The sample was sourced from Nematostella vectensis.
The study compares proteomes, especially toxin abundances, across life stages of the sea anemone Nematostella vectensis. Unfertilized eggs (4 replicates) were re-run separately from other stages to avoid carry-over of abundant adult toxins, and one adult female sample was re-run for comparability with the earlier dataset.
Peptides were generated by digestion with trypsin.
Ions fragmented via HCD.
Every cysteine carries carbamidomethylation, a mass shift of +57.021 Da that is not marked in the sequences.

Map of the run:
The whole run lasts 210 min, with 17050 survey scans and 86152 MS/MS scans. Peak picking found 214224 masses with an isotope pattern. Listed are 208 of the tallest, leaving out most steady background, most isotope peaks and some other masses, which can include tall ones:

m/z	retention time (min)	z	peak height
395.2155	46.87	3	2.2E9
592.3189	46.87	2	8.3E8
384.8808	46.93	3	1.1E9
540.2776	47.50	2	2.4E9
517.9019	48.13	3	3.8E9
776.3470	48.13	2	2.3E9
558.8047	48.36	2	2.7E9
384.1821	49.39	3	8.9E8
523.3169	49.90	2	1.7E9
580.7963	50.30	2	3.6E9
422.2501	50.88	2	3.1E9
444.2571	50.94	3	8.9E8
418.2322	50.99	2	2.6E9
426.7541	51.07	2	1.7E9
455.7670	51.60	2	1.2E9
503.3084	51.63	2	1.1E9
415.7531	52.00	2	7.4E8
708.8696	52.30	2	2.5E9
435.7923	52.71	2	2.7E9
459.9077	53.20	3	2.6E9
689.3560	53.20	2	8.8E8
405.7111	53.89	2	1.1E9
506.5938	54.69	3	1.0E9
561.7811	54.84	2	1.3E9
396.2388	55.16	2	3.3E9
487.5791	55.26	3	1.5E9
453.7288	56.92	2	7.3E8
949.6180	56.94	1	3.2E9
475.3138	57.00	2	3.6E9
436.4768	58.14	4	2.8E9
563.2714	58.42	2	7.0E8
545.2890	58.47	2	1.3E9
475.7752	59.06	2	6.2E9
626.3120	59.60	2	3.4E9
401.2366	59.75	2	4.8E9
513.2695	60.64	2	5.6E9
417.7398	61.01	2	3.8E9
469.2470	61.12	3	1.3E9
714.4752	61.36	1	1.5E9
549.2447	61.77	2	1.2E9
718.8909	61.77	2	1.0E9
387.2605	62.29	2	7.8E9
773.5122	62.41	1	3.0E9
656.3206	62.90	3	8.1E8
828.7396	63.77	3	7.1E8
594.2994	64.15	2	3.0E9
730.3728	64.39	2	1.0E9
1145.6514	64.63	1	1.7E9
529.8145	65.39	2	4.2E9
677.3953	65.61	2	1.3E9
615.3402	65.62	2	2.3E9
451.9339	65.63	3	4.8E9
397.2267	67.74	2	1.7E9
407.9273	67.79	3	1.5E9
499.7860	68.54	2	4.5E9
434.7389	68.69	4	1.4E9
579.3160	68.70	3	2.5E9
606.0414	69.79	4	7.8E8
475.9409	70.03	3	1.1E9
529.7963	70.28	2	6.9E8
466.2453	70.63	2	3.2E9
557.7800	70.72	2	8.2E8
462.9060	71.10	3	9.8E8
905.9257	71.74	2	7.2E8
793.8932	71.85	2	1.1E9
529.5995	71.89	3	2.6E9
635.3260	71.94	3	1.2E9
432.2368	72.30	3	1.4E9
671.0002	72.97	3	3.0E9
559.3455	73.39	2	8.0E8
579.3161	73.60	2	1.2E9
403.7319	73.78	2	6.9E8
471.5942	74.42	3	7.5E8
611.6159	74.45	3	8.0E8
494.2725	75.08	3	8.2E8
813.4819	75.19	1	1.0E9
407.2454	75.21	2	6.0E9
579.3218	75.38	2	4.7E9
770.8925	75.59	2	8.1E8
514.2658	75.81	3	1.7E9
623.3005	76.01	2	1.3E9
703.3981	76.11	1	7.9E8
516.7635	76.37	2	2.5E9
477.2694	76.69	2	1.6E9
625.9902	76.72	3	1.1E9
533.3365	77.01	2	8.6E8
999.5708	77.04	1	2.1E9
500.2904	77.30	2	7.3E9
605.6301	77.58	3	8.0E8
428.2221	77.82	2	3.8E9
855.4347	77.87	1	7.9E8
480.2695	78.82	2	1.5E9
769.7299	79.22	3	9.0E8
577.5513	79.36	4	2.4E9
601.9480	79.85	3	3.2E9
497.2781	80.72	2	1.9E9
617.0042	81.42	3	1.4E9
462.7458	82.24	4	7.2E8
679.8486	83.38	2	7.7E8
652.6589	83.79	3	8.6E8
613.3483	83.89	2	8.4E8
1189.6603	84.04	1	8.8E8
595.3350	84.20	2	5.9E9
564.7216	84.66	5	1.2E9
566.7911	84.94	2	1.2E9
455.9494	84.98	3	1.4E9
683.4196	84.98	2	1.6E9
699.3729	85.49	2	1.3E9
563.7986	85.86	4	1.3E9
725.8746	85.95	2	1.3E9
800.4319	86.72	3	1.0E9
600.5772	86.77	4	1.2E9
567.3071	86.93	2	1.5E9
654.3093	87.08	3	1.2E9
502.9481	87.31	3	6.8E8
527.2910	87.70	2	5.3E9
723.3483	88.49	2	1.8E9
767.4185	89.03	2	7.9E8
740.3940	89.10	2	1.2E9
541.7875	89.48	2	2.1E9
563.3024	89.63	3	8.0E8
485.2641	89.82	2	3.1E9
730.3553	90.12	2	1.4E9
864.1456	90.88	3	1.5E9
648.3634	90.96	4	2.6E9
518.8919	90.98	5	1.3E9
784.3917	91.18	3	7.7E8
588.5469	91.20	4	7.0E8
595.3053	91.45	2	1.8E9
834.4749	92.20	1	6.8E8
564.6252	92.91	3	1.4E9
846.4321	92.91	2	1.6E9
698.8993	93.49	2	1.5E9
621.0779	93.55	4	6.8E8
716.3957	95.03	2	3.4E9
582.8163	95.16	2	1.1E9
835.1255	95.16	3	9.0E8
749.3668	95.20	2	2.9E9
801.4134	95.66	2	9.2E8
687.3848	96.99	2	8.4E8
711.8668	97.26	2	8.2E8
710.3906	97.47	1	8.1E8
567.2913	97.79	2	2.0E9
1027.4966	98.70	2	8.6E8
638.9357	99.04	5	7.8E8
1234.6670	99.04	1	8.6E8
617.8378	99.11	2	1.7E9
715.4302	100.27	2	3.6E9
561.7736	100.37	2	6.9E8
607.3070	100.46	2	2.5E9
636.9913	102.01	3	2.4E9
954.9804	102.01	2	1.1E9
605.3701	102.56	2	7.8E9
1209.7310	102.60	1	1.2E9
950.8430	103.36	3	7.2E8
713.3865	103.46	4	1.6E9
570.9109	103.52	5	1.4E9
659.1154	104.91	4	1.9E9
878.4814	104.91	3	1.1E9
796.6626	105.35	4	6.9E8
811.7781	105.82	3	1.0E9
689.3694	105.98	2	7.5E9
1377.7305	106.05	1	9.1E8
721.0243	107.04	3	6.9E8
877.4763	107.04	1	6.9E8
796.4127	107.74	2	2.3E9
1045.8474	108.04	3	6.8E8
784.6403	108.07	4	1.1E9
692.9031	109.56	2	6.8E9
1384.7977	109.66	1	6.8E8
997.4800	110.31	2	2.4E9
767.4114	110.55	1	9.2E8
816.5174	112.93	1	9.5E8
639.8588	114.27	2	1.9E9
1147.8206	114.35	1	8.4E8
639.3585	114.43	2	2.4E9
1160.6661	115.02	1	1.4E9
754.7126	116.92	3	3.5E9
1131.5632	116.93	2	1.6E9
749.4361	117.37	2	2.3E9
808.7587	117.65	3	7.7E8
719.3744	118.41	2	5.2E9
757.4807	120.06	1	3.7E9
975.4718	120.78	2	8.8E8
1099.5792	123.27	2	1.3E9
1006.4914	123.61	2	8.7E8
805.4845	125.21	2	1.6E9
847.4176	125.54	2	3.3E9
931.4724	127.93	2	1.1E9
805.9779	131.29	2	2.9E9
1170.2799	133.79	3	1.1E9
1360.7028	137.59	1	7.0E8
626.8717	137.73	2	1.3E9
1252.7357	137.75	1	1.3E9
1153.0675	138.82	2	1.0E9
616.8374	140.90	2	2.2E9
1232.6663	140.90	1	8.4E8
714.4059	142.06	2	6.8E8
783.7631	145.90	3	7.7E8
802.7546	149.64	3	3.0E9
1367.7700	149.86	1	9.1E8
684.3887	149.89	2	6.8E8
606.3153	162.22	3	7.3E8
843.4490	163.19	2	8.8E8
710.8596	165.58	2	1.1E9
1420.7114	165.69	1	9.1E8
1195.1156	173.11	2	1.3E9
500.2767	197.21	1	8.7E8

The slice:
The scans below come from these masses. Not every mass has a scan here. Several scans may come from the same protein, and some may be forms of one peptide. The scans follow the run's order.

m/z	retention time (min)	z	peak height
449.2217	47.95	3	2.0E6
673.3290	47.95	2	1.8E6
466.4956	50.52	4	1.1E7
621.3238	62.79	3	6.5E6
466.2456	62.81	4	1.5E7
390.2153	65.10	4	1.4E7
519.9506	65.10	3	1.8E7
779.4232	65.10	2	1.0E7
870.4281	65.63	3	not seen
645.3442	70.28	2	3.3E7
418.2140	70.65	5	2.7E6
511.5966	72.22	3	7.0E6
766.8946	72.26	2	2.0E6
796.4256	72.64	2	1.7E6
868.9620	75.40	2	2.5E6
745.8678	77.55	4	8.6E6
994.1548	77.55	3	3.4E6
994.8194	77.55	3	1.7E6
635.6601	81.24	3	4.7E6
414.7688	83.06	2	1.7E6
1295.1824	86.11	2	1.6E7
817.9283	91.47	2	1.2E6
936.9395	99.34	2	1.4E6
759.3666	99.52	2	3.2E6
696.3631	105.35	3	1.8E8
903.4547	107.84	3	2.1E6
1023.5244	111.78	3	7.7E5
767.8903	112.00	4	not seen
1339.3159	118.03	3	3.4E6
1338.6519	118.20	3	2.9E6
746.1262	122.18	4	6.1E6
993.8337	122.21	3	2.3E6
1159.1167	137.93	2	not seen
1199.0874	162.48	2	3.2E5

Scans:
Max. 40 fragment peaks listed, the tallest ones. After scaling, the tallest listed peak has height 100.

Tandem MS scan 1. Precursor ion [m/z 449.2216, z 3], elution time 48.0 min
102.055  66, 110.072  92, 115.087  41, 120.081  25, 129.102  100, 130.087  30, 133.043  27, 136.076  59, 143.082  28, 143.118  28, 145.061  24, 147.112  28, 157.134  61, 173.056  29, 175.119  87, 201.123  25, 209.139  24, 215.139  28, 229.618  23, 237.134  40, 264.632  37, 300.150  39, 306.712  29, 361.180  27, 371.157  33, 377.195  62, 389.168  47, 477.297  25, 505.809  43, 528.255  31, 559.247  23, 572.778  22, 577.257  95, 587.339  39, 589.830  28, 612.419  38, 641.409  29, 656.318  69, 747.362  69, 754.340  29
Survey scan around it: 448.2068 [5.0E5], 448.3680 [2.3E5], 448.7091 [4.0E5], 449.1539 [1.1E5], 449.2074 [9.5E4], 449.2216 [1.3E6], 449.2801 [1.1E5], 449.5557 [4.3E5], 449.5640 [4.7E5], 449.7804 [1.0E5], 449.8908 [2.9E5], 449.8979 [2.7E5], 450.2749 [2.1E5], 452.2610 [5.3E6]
Peptide: HVYQAGLESGER - 0.99
From: Cytosol aminopeptidase (NEMVEDRAFT_v1g247890, A7SX56)
Explained peaks:
- 175.119: y1
- 361.180: y3
- 577.257: y5
- 747.362: y7
- 237.134: b2
- 528.255: b4
- 264.632: b4^2+
- 300.150: b5^2+
- 656.318: b6
- 559.247: y5-H2O
- 209.139: a2
- 145.061: internal-SG
- 102.055: E immonium
- 110.072: H immonium
- 136.076: Y immonium

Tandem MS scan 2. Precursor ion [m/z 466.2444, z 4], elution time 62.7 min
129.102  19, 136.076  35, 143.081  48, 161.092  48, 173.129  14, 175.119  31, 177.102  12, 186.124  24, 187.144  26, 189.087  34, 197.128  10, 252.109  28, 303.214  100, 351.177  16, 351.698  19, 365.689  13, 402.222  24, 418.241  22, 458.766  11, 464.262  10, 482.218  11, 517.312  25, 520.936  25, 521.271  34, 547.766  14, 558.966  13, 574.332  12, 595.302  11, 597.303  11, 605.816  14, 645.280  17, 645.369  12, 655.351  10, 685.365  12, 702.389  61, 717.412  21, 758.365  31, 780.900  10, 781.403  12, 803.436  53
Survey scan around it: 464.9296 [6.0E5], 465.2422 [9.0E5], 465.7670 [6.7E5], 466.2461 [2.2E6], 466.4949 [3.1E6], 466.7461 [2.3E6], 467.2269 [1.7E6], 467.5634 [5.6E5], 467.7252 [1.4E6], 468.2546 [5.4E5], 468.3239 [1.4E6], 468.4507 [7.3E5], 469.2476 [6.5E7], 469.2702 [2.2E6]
Peptide: STIGGHVMYLTGQVDKR - 0.99
From: Tr-type G domain-containing protein (NEMVEDRAFT_v1g85083, A7RKR5)
Explained peaks:
- 175.119: y1
- 303.214: y2
- 418.241: y3
- 517.312: y4
- 645.369: y5
- 702.389: y6
- 351.698: y6^2+
- 803.436: y7
- 402.222: y7^2+
- 458.766: y8^2+
- 605.816: y10^2+
- 655.351: y11^2+
- 780.900: y14^2+
- 520.936: y14^3+
- 189.087: b2
- 685.365: y6-NH3
- 597.303: y10-NH3^2+
- 161.092: a2
- 252.109: internal-GGH
- 351.177: internal-GGHV
- 136.076: Y immonium
- 521.271: y14^3+ isotope
- 781.403: y14^2+ isotope

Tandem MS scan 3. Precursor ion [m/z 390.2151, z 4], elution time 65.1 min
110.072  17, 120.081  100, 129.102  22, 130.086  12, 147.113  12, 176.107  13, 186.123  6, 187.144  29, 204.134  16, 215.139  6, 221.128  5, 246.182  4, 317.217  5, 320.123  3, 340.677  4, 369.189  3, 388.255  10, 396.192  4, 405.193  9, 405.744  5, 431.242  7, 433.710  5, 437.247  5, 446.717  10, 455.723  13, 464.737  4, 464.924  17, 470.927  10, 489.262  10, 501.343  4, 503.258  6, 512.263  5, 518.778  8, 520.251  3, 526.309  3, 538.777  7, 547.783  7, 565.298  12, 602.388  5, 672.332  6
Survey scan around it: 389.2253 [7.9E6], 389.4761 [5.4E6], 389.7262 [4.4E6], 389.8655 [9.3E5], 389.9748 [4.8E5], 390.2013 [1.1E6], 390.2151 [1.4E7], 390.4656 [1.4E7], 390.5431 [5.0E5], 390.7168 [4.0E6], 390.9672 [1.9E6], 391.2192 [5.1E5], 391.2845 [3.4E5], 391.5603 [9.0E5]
Peptide: FTLRDEGHTIAIGK - 0.99
From: Tr-type G domain-containing protein (NEMVEDRAFT_v1g85083, A7RKR5)
Explained peaks:
- 147.113: y1
- 204.134: y2
- 317.217: y3
- 388.255: y4
- 501.343: y5
- 602.388: y6
- 437.247: y12^3+
- 470.927: y13^3+
- 129.102: y1-H2O
- 130.086: y1-NH3
- 186.123: y2-H2O
- 512.263: y10-NH3^2+
- 520.251: b9-H2O^2+
- 221.128: a2
- 187.144: internal-TL-CO
- 215.139: internal-TL
- 110.072: H immonium
- 120.081: F immonium

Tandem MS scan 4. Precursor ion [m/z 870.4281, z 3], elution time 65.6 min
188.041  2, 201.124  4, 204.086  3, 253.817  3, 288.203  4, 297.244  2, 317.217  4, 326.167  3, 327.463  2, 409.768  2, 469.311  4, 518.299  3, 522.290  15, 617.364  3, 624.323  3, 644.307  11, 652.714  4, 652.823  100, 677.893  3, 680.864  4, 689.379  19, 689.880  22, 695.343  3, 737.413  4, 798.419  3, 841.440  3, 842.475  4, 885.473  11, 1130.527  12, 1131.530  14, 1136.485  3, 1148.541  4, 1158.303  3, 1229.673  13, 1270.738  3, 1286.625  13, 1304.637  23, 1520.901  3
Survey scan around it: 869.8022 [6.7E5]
Peptide: unidentified

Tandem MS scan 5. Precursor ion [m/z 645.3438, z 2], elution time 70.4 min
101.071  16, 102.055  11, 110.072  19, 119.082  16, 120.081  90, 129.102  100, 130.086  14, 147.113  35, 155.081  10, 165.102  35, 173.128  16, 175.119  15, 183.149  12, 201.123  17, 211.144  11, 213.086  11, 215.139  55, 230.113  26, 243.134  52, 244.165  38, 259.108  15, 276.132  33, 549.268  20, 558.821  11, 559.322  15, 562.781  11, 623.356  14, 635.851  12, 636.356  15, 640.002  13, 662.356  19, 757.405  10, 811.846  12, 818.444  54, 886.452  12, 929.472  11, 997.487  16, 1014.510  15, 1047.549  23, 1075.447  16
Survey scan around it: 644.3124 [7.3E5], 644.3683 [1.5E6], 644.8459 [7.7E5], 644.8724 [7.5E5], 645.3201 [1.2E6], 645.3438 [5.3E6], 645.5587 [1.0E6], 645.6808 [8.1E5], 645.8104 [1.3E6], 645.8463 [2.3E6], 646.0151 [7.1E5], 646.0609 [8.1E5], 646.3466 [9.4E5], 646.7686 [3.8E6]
Peptide: LETQGVICIEK - 0.99
From: Tr-type G domain-containing protein (NEMVEDRAFT_v1g85083, A7RKR5)
Explained peaks:
- 147.113: y1
- 549.268: y4
- 662.356: y5
- 818.444: y7
- 1047.549: y9
- 243.134: b2
- 129.102: y1-H2O
- 130.086: y1-NH3
- 929.472: y8-NH3
- 215.139: a2
- 101.071: Q immonium
- 102.055: E immonium

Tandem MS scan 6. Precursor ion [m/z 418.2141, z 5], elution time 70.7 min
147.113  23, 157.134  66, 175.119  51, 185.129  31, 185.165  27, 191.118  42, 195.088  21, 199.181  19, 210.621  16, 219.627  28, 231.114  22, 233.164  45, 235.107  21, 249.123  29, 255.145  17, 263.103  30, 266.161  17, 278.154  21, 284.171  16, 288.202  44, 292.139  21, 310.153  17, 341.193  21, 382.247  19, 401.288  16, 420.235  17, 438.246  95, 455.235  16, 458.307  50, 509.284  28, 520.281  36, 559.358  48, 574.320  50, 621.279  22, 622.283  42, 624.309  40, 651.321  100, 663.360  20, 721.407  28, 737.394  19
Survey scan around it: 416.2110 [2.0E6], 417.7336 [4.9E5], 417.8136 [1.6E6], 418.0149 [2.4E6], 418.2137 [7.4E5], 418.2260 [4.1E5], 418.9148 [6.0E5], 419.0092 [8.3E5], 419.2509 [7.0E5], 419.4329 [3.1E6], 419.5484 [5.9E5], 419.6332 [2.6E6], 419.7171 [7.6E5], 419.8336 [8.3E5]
Peptide: AAFDTDTKHFTLLDAPGHK picked at isotope +2 - 0.90
From: Tr-type G domain-containing protein (NEMVEDRAFT_v1g85083, A7RKR5)
Explained peaks:
- 147.113: y1
- 284.171: y2
- 341.193: y3
- 438.246: y4
- 219.627: y4^2+
- 509.284: y5
- 255.145: y5^2+
- 624.309: y6
- 737.394: y7
- 266.161: y2-H2O
- 420.235: y4-H2O
- 292.139: internal-PGH

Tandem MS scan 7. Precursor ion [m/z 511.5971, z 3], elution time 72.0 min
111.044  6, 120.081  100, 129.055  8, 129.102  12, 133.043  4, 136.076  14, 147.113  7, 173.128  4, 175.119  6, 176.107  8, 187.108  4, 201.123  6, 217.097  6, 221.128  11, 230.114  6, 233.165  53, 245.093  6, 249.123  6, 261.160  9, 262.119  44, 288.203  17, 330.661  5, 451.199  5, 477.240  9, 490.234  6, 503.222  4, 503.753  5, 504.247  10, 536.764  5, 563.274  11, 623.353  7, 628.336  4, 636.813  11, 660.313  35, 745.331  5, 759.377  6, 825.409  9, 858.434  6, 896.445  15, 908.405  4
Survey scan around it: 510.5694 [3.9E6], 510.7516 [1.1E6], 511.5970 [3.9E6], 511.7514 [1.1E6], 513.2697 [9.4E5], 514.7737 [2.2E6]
Peptide: FIFTQASDSFNKK - 0.99
From: Cytosol aminopeptidase (NEMVEDRAFT_v1g247890, A7SX56)
Explained peaks:
- 147.113: y1
- 623.353: y5
- 825.409: y7
- 896.445: y8
- 563.274: y10^2+
- 636.813: y11^2+
- 261.160: b2
- 129.102: y1-H2O
- 503.753: y9-H2O^2+
- 504.247: y9-NH3^2+
- 233.165: a2
- 221.128: internal-FT-CO
- 230.114: internal-TQ
- 249.123: internal-FT
- 262.119: internal-FN
- 120.081: F immonium

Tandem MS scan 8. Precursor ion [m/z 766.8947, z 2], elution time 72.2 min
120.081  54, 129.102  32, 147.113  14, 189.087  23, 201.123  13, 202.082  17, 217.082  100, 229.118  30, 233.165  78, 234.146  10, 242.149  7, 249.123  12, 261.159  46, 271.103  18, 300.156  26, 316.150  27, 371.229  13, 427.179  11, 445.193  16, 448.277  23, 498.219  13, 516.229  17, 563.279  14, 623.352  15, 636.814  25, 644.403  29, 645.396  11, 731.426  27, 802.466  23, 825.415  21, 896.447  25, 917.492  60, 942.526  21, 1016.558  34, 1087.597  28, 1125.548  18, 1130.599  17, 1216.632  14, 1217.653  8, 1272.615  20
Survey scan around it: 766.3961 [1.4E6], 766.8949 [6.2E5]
The same neutral mass as scan 7, at another charge and at about the same time. Recurring here: scan 7's b2, y1, y5, y7, y8, y10^2+ and y11^2+.
Peptide: FIFTQASDSFNKK - 0.90
From: Cytosol aminopeptidase (NEMVEDRAFT_v1g247890, A7SX56)
Explained peaks:
- 147.113: y1
- 623.352: y5
- 825.415: y7
- 896.447: y8
- 1125.548: y10
- 563.279: y10^2+
- 1272.615: y11
- 636.814: y11^2+
- 261.159: b2
- 129.102: y1-H2O
- 233.165: a2
- 120.081: F immonium

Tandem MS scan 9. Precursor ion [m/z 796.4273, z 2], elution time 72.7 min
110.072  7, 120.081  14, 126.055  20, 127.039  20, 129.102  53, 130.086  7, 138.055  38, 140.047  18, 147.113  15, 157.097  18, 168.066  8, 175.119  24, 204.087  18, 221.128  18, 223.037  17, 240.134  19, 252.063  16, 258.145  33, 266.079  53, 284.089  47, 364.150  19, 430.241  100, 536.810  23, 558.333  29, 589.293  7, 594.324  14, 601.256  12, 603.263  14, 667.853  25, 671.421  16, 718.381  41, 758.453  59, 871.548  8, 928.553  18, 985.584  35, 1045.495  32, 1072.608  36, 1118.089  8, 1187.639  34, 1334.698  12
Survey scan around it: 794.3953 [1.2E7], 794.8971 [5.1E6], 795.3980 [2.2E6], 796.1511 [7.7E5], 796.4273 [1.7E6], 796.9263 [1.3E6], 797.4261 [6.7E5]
Peptide: GVTFDSGGISLKPSAR - 0.99
From: Cytosol aminopeptidase (NEMVEDRAFT_v1g247890, A7SX56)
Explained peaks:
- 175.119: y1
- 430.241: y4
- 558.333: y5
- 671.421: y6
- 758.453: y7
- 928.553: y9
- 985.584: y10
- 1072.608: y11
- 536.810: y11^2+
- 1187.639: y12
- 594.324: y12^2+
- 1334.698: y13
- 667.853: y13^2+
- 718.381: y14^2+
- 157.097: b2
- 258.145: b3
- 240.134: b3-H2O
- 129.102: a2
- 364.150: internal-TFD
- 120.081: F immonium

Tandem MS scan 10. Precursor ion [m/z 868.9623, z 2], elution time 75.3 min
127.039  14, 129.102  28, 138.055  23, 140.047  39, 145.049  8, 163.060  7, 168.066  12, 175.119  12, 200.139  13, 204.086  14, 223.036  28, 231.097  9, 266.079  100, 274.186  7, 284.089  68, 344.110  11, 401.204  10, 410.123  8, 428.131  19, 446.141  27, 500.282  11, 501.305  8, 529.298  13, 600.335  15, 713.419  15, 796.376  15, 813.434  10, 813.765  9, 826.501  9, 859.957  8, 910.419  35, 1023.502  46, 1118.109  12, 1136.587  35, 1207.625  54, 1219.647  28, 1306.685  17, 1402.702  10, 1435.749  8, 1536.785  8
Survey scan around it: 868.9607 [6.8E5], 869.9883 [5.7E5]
Peptide: KATEVAILNANYMAAR picked at isotope +1 - 0.99
From: Glycine dehydrogenase C-terminal domain-containing protein (NEMVEDRAFT_v1g203293, A7RWQ5)
Explained peaks:
- 175.119: y1
- 796.376: y7
- 910.419: y8
- 1023.502: y9
- 1136.587: y10
- 1207.625: y11
- 1306.685: y12
- 1536.785: y14
- 200.139: b2
- 529.298: b5
- 600.335: b6
- 713.419: b7
- 826.501: b8
- 1402.702: b13-NH3
- 501.305: a5
- 401.204: internal-ATEV

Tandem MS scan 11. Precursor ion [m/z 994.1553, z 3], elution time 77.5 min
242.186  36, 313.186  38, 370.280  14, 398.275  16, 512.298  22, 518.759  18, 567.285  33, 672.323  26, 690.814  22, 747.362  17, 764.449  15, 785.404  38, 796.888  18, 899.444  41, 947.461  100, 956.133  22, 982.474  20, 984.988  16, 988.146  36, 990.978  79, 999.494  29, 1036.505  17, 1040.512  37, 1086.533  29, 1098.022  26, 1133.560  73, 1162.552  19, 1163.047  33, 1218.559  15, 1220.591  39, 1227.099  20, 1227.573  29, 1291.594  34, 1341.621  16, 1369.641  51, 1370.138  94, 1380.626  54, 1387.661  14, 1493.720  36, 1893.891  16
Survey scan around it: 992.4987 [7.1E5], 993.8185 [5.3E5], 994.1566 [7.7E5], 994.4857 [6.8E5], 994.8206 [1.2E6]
Peptide: LKGVEEEDVSPGFVLCSPHNLCHTVR picked at isotope +1 - 0.99
From: Tr-type G domain-containing protein (NEMVEDRAFT_v1g85083, A7RKR5)
Explained peaks:
- 512.298: y4
- 672.323: y5
- 899.444: y7
- 1036.505: y8
- 518.759: y8^2+
- 1133.560: y9
- 567.285: y9^2+
- 1220.591: y10
- 1380.626: y11
- 690.814: y11^2+
- 1493.720: y12
- 747.362: y12^2+
- 796.888: y13^2+
- 1893.891: y16
- 947.461: y16^2+
- 990.978: y17^2+
- 1040.512: y18^2+
- 1162.552: y20^2+
- 1291.594: y22^2+
- 1369.641: y24^2+
- 242.186: b2
- 398.275: b4
- 785.404: b7
- 999.494: b9
- 1086.533: b10
- 1387.661: b13
- 1098.022: b20^2+
- 1218.559: y21-NH3^2+
- 982.474: b9-NH3
- 370.280: a4
- 988.146: precursor-NH3^3+
- 1163.047: y20^2+ isotope
- 1370.138: y24^2+ isotope

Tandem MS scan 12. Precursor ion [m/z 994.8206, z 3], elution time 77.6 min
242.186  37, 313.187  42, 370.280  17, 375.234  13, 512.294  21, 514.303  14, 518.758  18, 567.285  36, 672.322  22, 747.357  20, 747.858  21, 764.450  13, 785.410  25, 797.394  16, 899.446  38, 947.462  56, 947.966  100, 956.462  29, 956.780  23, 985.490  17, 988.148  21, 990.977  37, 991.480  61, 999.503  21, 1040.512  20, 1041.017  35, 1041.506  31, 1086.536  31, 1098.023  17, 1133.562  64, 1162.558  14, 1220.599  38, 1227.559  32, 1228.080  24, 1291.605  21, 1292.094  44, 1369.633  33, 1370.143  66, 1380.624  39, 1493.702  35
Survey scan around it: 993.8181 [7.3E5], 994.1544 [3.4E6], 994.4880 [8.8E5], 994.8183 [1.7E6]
Peptide: LKGVEEEDVSPGFVLCSPHNLCHTVR picked at isotope +3 - 0.99
From: Tr-type G domain-containing protein (NEMVEDRAFT_v1g85083, A7RKR5)
Explained peaks:
- 375.234: y3
- 512.294: y4
- 672.322: y5
- 899.446: y7
- 518.758: y8^2+
- 1133.562: y9
- 567.285: y9^2+
- 1220.599: y10
- 1380.624: y11
- 1493.702: y12
- 747.357: y12^2+
- 947.462: y16^2+
- 990.977: y17^2+
- 1040.512: y18^2+
- 1162.558: y20^2+
- 1291.605: y22^2+
- 1369.633: y24^2+
- 242.186: b2
- 785.410: b7
- 999.503: b9
- 1086.536: b10
- 1041.017: b19^2+
- 1098.023: b20^2+
- 988.148: precursor-NH3^3+
- 514.303: internal-PGFVL
- 747.858: y12^2+ isotope
- 947.966: y16^2+ isotope
- 991.480: y17^2+ isotope
- 1370.143: y24^2+ isotope

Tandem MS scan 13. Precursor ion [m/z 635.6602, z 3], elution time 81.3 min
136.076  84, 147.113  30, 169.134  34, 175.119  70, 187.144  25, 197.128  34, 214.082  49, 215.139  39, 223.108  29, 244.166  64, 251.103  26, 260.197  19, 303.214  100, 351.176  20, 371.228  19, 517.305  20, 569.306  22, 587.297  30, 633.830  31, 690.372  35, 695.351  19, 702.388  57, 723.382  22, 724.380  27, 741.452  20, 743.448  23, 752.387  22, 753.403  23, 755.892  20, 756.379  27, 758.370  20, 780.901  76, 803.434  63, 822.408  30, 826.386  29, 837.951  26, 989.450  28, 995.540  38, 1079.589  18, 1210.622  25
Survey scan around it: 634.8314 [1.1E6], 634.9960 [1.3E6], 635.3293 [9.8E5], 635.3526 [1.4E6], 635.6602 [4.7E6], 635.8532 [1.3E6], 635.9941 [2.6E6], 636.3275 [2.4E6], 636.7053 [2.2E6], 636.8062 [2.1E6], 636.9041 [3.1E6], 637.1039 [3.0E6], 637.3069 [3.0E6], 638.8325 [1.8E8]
Relative to scan 2, the neutral mass is about 43.01 Da heavier. Shared peaks include scan 2's y1, y2, y4, y6, y7 and y14^2+.
Peptide: (carb)-STIGGHVMYLTGQVDKR - 0.85
From: Tr-type G domain-containing protein (NEMVEDRAFT_v1g85083, A7RKR5)
Explained peaks:
- 175.119: y1
- 303.214: y2
- 517.305: y4
- 702.388: y6
- 803.434: y7
- 1079.589: y9
- 1210.622: y10
- 752.387: y13^2+
- 780.901: y14^2+
- 695.351: b7
- 826.386: b8
- 989.450: b9
- 214.082: b2-H2O
- 187.144: internal-TI-CO
- 197.128: internal-TI-H2O
- 215.139: internal-TI
- 351.176: internal-GGHV
- 136.076: Y immonium

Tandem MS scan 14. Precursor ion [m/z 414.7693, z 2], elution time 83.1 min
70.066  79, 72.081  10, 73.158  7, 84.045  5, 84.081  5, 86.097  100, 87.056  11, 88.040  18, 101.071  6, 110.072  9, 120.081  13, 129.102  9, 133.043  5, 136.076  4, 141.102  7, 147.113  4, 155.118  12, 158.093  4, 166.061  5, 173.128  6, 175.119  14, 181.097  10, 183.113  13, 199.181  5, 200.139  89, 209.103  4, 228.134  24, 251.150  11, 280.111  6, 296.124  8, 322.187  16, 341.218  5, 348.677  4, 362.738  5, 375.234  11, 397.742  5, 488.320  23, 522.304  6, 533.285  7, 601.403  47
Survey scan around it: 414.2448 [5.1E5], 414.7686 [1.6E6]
Peptide: NILLSLR - 0.30; or NILIVTR - 0.25
The evidence is split between these peptides.
From: Rad60/SUMO-like domain-containing protein (NEMVEDRAFT_v1g245992, A7SL98), if the peptide is right
Explained peaks under the best match:
- 175.119: y1
- 375.234: y3
- 488.320: y4
- 601.403: y5
- 228.134: b2
- 341.218: b3
- 158.093: y1-NH3
- 87.056: a1
- 200.139: a2
- 86.097: L/I immonium

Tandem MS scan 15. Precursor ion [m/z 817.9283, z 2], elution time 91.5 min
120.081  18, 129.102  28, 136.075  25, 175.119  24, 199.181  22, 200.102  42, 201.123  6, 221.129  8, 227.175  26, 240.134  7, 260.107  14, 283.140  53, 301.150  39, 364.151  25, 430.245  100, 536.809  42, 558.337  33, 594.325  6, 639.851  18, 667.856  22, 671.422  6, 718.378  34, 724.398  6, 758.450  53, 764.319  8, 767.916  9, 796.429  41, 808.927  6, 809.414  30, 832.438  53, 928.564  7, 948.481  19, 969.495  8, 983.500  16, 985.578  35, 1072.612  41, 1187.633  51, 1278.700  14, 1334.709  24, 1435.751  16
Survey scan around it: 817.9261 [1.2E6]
Compared with scan 9, the neutral mass is about 43.00 Da heavier. Shared peaks include scan 9's y10, y11, y11^2+, y12, y12^2+, y13, y13^2+ and y14^2+. Shifted by that mass: that scan's b2 to 200.102, b3 to 301.150.
Peptide: (carb)-GVTFDSGGISLKPSAR - 0.90
From: Cytosol aminopeptidase (NEMVEDRAFT_v1g247890, A7SX56)
Explained peaks:
- 175.119: y1
- 430.245: y4
- 558.337: y5
- 671.422: y6
- 758.450: y7
- 928.564: y9
- 985.578: y10
- 1072.612: y11
- 536.809: y11^2+
- 1187.633: y12
- 594.325: y12^2+
- 1334.709: y13
- 667.856: y13^2+
- 1435.751: y14
- 718.378: y14^2+
- 767.916: y15^2+
- 200.102: b2
- 301.150: b3
- 764.319: b8
- 283.140: b3-H2O
- 808.927: precursor-H2O^2+
- 809.414: precursor-NH3^2+
- 201.123: internal-VT
- 364.151: internal-TFD
- 120.081: F immonium

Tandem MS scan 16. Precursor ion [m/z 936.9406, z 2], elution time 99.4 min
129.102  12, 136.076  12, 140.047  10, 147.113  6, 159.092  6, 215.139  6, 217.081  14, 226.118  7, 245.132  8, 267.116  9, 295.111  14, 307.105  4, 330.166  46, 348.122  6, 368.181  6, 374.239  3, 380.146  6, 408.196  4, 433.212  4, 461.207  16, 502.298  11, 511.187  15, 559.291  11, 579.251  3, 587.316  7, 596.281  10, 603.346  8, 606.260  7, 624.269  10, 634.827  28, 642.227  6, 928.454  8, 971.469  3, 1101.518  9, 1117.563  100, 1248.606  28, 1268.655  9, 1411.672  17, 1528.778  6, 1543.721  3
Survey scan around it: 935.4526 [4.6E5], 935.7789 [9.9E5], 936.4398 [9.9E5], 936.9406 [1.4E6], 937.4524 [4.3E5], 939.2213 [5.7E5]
Peptide: TDIMYMPCSGLTGANLK picked at isotope +1 - 0.99
From: Tr-type G domain-containing protein (NEMVEDRAFT_v1g85083, A7RKR5)
Explained peaks:
- 147.113: y1
- 374.239: y3
- 502.298: y5
- 603.346: y6
- 1117.563: y11
- 559.291: y11^2+
- 1248.606: y12
- 1411.672: y13
- 217.081: b2
- 330.166: b3
- 461.207: b4
- 624.269: b5
- 129.102: y1-H2O
- 606.260: b5-H2O
- 433.212: a4
- 215.139: internal-LT
- 245.132: internal-IM
- 267.116: internal-MY-CO
- 295.111: internal-MY
- 408.196: internal-IMY
- 136.076: Y immonium

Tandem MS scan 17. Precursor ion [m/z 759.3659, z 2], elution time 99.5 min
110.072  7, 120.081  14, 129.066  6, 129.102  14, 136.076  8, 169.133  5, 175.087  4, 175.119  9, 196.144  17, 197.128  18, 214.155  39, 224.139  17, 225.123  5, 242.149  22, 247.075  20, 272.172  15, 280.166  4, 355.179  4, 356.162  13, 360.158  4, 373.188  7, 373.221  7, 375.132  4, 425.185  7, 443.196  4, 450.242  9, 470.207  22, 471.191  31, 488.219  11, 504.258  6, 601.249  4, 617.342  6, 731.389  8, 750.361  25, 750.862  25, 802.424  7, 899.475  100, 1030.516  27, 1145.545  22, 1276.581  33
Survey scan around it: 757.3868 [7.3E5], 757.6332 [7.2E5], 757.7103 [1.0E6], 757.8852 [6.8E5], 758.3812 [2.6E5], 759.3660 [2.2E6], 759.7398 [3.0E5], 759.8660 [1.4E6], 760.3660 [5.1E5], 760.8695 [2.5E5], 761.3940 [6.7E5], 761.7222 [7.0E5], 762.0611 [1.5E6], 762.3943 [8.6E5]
Peptide: QLMDMPANLMTPR - 0.99
From: Cytosol aminopeptidase (NEMVEDRAFT_v1g247890, A7SX56)
Explained peaks:
- 175.119: y1
- 272.172: y2
- 373.221: y3
- 504.258: y4
- 617.342: y5
- 731.389: y6
- 802.424: y7
- 899.475: y8
- 450.242: y8^2+
- 1030.516: y9
- 1145.545: y10
- 1276.581: y11
- 242.149: b2
- 373.188: b3
- 488.219: b4
- 224.139: b2-H2O
- 225.123: b2-NH3
- 355.179: b3-H2O
- 356.162: b3-NH3
- 470.207: b4-H2O
- 471.191: b4-NH3
- 601.249: b5-H2O
- 214.155: a2
- 750.361: precursor-H2O^2+
- 750.862: precursor-NH3^2+
- 247.075: internal-MD
- 360.158: internal-LMD

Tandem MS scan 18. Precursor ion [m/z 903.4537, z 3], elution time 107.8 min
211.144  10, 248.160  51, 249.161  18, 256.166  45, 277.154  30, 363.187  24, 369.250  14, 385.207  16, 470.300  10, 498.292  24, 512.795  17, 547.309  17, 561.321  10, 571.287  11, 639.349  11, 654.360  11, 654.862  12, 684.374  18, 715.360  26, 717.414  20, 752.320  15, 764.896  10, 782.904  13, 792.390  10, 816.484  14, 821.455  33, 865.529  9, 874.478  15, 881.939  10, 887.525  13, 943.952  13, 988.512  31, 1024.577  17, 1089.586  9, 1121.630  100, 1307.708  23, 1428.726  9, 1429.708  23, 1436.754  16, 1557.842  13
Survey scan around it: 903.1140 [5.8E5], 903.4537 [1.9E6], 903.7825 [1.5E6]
Peptide: unknown

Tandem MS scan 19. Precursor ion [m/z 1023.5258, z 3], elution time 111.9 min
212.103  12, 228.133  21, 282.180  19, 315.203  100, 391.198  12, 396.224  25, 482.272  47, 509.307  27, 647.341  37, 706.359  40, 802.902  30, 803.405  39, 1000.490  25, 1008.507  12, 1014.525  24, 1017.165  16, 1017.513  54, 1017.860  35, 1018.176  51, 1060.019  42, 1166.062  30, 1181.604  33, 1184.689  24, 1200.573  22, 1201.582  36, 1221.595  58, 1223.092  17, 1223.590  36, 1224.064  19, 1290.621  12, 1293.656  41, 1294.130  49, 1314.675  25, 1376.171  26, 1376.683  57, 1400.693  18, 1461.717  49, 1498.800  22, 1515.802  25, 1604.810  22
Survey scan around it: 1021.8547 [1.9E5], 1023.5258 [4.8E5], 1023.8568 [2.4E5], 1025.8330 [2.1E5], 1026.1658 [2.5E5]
Peptide: RIPDIHRFEEPWSTGQILADAQNFAR picked at isotope +1 - 0.60
From: Cytosol aminopeptidase (NEMVEDRAFT_v1g247890, A7SX56), if the peptide is right
Explained peaks:
- 706.359: y6
- 482.272: b4
- 1293.656: b10
- 647.341: b10^2+
- 1181.604: b20^2+
- 1017.165: precursor-H2O^3+
- 1017.513: precursor-NH3^3+

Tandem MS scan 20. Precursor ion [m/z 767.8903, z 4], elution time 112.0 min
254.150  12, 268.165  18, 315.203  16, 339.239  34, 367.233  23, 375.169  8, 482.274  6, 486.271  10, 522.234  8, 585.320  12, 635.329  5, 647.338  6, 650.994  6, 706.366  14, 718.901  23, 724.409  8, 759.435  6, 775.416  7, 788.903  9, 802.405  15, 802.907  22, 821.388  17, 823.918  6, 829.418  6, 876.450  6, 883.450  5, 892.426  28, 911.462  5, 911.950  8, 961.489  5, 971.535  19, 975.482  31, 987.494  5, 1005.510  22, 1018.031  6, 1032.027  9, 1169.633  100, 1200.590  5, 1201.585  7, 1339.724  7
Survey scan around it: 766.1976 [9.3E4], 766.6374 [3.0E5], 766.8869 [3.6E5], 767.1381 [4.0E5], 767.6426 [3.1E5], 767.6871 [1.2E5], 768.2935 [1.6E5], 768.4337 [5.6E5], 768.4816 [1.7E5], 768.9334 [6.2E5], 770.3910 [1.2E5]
Peptide: RIPDIHRFEEPWSTGQILADAQNFAR picked at isotope +1 - 0.90
From: Cytosol aminopeptidase (NEMVEDRAFT_v1g247890, A7SX56)
Explained peaks:
- 635.329: y5
- 706.366: y6
- 821.388: y7
- 892.426: y8
- 1005.510: y9
- 482.274: b4
- 647.338: b10^2+
- 788.903: b12^2+
- 911.462: b15^2+
- 975.482: b16^2+
- 1032.027: b17^2+
- 987.494: y9-H2O
- 375.169: internal-WST

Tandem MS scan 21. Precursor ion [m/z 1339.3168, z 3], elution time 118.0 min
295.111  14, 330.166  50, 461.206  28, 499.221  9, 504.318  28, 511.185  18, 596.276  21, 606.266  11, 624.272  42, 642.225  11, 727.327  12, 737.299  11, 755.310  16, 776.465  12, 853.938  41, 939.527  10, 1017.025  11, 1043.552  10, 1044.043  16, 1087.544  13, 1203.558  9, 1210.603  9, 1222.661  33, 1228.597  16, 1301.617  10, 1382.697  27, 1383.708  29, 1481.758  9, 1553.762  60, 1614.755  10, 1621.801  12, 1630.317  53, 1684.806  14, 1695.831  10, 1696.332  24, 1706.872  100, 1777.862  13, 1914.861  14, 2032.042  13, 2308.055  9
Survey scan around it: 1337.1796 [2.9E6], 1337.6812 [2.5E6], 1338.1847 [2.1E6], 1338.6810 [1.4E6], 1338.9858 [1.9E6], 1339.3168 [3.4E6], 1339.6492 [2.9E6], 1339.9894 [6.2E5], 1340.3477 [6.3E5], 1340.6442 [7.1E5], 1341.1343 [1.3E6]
Peptide: TDIMYMPCSGLTGANLKEPLDPQVCPWYSGKPFLK picked at isotope +2 - 0.90
From: Tr-type G domain-containing protein (NEMVEDRAFT_v1g85083, A7RKR5)
Explained peaks:
- 504.318: y4
- 776.465: y7
- 939.527: y8
- 1222.661: y10
- 1382.697: y11
- 1481.758: y12
- 1706.872: y14
- 853.938: y14^2+
- 2032.042: y17
- 1630.317: y29^2+
- 1695.831: y30^2+
- 330.166: b3
- 461.206: b4
- 624.272: b5
- 755.310: b6
- 2308.055: b21
- 1621.801: y29-NH3^2+
- 737.299: b6-H2O
- 596.276: a5
- 295.111: internal-MY
- 1383.708: y11 isotope
- 1696.332: y30^2+ isotope

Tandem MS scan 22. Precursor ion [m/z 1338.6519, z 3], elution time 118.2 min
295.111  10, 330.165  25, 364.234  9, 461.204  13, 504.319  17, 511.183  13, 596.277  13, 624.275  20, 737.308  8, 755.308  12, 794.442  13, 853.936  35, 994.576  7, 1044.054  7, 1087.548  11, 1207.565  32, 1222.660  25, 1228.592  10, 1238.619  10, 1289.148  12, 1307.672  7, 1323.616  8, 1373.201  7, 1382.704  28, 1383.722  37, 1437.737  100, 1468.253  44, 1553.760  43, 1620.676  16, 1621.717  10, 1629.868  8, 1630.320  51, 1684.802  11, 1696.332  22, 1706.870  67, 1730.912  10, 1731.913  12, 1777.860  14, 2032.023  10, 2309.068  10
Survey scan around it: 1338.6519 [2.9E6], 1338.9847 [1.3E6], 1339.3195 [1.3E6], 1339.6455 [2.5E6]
Peptide: TDIMYMPCSGLTGANLKEPLDPQVCPWYSGKPFLK - 0.90
From: Tr-type G domain-containing protein (NEMVEDRAFT_v1g85083, A7RKR5)
Explained peaks:
- 504.319: y4
- 1222.660: y10
- 1382.704: y11
- 1706.870: y14
- 853.936: y14^2+
- 2032.023: y17
- 1373.201: y24^2+
- 1630.320: y29^2+
- 330.165: b3
- 461.204: b4
- 624.275: b5
- 755.308: b6
- 737.308: b6-H2O
- 596.277: a5

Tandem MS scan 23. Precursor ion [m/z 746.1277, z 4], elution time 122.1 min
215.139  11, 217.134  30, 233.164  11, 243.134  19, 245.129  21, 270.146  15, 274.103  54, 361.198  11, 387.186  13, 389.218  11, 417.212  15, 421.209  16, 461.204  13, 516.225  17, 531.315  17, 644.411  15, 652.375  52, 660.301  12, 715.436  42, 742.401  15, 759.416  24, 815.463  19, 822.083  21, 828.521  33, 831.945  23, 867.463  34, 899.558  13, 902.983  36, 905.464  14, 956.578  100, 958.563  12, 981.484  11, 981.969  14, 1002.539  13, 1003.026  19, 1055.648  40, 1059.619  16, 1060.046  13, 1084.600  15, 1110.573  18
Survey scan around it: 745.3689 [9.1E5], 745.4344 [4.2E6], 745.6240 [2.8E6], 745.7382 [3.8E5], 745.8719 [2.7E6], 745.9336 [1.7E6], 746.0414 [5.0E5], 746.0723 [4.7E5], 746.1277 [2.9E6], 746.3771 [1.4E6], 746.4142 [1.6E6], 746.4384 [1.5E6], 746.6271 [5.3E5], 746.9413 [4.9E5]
Peptide: SGEIEPFTDAQAAAEGAHLALYSFDKLK picked at isotope +2 - 0.90
From: Cytosol aminopeptidase (NEMVEDRAFT_v1g247890, A7SX56)
Explained peaks:
- 1084.600: y9
- 831.945: y15^2+
- 867.463: y16^2+
- 902.983: y17^2+
- 1002.539: y19^2+
- 1060.046: y20^2+
- 1110.573: y21^2+
- 822.083: y23^3+
- 274.103: b3
- 387.186: b4
- 516.225: b5
- 461.204: internal-PFTD
- 660.301: internal-PFTDAQ

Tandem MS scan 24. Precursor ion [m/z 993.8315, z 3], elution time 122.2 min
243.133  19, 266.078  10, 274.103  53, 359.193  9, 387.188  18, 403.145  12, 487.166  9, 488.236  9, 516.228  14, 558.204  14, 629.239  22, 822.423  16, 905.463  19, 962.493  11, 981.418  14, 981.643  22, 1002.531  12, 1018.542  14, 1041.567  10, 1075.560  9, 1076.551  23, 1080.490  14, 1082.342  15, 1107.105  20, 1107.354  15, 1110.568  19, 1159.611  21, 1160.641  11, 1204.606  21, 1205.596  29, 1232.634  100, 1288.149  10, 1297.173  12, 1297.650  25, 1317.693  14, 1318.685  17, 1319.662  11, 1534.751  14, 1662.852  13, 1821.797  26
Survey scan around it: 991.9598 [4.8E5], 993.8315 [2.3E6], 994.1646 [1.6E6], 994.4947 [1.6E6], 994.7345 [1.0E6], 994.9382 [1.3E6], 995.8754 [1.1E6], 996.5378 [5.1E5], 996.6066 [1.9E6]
Peptide: SGEIEPFTDAQAAAEGAHLALYSFDKLK - 0.60
From: Cytosol aminopeptidase (NEMVEDRAFT_v1g247890, A7SX56), if the peptide is right
Explained peaks:
- 1002.531: y19^2+
- 1110.568: y21^2+
- 1232.634: y23^2+
- 1297.173: y24^2+
- 274.103: b3
- 387.188: b4
- 516.228: b5
- 1288.149: y24-H2O^2+
- 359.193: a4
- 488.236: a5

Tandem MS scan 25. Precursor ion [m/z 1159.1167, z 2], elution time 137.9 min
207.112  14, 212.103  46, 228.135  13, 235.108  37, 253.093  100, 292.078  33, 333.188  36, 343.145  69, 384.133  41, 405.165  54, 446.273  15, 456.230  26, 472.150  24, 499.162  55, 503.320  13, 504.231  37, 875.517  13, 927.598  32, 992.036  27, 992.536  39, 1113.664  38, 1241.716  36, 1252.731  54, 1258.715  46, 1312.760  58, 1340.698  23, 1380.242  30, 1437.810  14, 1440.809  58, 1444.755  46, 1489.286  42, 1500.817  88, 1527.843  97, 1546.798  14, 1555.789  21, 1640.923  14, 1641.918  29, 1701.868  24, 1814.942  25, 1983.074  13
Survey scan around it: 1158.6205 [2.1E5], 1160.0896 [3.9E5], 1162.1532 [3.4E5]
Peptide: SFVPNMISGAAQADLGVLVISAR picked at isotope +1 - 0.70; or SFVPN(deam)MISGAAQADLGVLVISAR - 0.30
Either deamidation, or the instrument picked a heavier isotope.
From: Tr-type G domain-containing protein (NEMVEDRAFT_v1g85083, A7RKR5)
Explained peaks under the best match:
- 333.188: y3
- 446.273: y4
- 927.598: y9
- 1113.664: y11
- 1241.716: y12
- 1312.760: y13
- 1440.809: y15
- 1527.843: y16
- 1640.923: y17
- 1983.074: y20
- 992.036: y20^2+
- 235.108: b2
- 207.112: a2
- 343.145: internal-PNM
- 456.230: internal-PNMI
- 992.536: y20^2+ isotope
- 1641.918: y17 isotope

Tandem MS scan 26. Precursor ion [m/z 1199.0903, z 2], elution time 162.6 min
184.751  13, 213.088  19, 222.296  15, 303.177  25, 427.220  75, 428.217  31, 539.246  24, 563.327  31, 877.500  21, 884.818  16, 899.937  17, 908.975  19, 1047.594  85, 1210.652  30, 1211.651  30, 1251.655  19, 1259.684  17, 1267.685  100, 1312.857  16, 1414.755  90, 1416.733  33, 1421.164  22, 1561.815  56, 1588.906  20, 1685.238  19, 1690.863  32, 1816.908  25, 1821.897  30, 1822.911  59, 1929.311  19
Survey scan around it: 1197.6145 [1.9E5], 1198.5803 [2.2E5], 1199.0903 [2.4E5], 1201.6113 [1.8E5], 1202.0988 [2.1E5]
Peptide: GSTETVMEFFGYGINSILFQR picked at isotope +1 - 0.99
From: Mitotic spindle assembly checkpoint protein MAD2A (NEMVEDRAFT_v1g235892, A7SSG0)
Explained peaks:
- 303.177: y2
- 563.327: y4
- 877.500: y7
- 1047.594: y9
- 1210.652: y10
- 1267.685: y11
- 1414.755: y12
- 1561.815: y13
- 1690.863: y14
- 1821.897: y15
- 1211.651: y10 isotope
- 1822.911: y15 isotope

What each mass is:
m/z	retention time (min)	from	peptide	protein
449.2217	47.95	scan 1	HVYQAGLESGER	Cytosol aminopeptidase (A7SX56)
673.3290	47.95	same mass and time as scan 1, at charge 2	HVYQAGLESGER	Cytosol aminopeptidase (A7SX56)
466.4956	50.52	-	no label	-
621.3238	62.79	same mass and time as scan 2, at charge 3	STIGGHVMYLTGQVDKR	Tr-type G domain-containing protein (A7RKR5)
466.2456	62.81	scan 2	STIGGHVMYLTGQVDKR	Tr-type G domain-containing protein (A7RKR5)
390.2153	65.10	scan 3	FTLRDEGHTIAIGK	Tr-type G domain-containing protein (A7RKR5)
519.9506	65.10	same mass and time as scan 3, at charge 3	FTLRDEGHTIAIGK	Tr-type G domain-containing protein (A7RKR5)
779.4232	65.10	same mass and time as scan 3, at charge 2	FTLRDEGHTIAIGK	Tr-type G domain-containing protein (A7RKR5)
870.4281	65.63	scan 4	no label	-
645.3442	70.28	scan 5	LETQGVICIEK	Tr-type G domain-containing protein (A7RKR5)
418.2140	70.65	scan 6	AAFDTDTKHFTLLDAPGHK picked at isotope +2	Tr-type G domain-containing protein (A7RKR5)
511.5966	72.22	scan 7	FIFTQASDSFNKK	Cytosol aminopeptidase (A7SX56)
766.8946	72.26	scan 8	FIFTQASDSFNKK	Cytosol aminopeptidase (A7SX56)
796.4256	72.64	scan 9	GVTFDSGGISLKPSAR	Cytosol aminopeptidase (A7SX56)
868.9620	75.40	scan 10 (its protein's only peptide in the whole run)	KATEVAILNANYMAAR picked at isotope +1	Glycine dehydrogenase C-terminal domain-containing protein (A7RWQ5) (rests on one peptide)
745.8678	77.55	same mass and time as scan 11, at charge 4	LKGVEEEDVSPGFVLCSPHNLCHTVR picked at isotope +1	Tr-type G domain-containing protein (A7RKR5)
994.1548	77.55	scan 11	LKGVEEEDVSPGFVLCSPHNLCHTVR picked at isotope +1	Tr-type G domain-containing protein (A7RKR5)
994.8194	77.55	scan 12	LKGVEEEDVSPGFVLCSPHNLCHTVR picked at isotope +3	Tr-type G domain-containing protein (A7RKR5)
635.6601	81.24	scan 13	(carb)-STIGGHVMYLTGQVDKR	Tr-type G domain-containing protein (A7RKR5)
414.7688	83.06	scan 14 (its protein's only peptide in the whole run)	NILLSLR (only a guess)	Rad60/SUMO-like domain-containing protein (A7SL98), if the peptide is right (rests on one peptide)
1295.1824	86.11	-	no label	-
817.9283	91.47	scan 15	(carb)-GVTFDSGGISLKPSAR	Cytosol aminopeptidase (A7SX56)
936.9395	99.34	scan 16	TDIMYMPCSGLTGANLK picked at isotope +1	Tr-type G domain-containing protein (A7RKR5)
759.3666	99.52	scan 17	QLMDMPANLMTPR	Cytosol aminopeptidase (A7SX56)
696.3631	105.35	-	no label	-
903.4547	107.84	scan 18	no label	-
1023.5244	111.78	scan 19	RIPDIHRFEEPWSTGQILADAQNFAR picked at isotope +1 (uncertain)	Cytosol aminopeptidase (A7SX56), if the peptide is right
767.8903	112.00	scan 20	RIPDIHRFEEPWSTGQILADAQNFAR picked at isotope +1	Cytosol aminopeptidase (A7SX56)
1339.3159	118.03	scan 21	TDIMYMPCSGLTGANLKEPLDPQVCPWYSGKPFLK picked at isotope +2	Tr-type G domain-containing protein (A7RKR5)
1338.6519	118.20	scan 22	TDIMYMPCSGLTGANLKEPLDPQVCPWYSGKPFLK	Tr-type G domain-containing protein (A7RKR5)
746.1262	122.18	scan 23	SGEIEPFTDAQAAAEGAHLALYSFDKLK picked at isotope +2	Cytosol aminopeptidase (A7SX56)
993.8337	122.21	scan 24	SGEIEPFTDAQAAAEGAHLALYSFDKLK (uncertain)	Cytosol aminopeptidase (A7SX56), if the peptide is right
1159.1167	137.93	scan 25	SFVPNMISGAAQADLGVLVISAR picked at isotope +1 (uncertain)	Tr-type G domain-containing protein (A7RKR5)
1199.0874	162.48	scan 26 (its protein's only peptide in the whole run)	GSTETVMEFFGYGINSILFQR picked at isotope +1	Mitotic spindle assembly checkpoint protein MAD2A (A7SSG0) (rests on one peptide)

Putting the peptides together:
- Scans 1, 7, 8, 9, 15, 17, 20 and 23: 6 peptides of Cytosol aminopeptidase (NEMVEDRAFT_v1g247890, A7SX56). These scans cover residues 57-69, 147-174, 190-228, 296-311 and 430-441 of its 536 residues. Scans 19 and 24 may belong here too.
- Scans 2, 3, 5, 6, 11, 12, 13, 16, 21, 22 and 25: 8 peptides of Tr-type G domain-containing protein (NEMVEDRAFT_v1g85083, A7RKR5). These scans cover residues 43-59, 100-141, 209-243, 323-348, 414-424 and 434-447 of its 453 residues.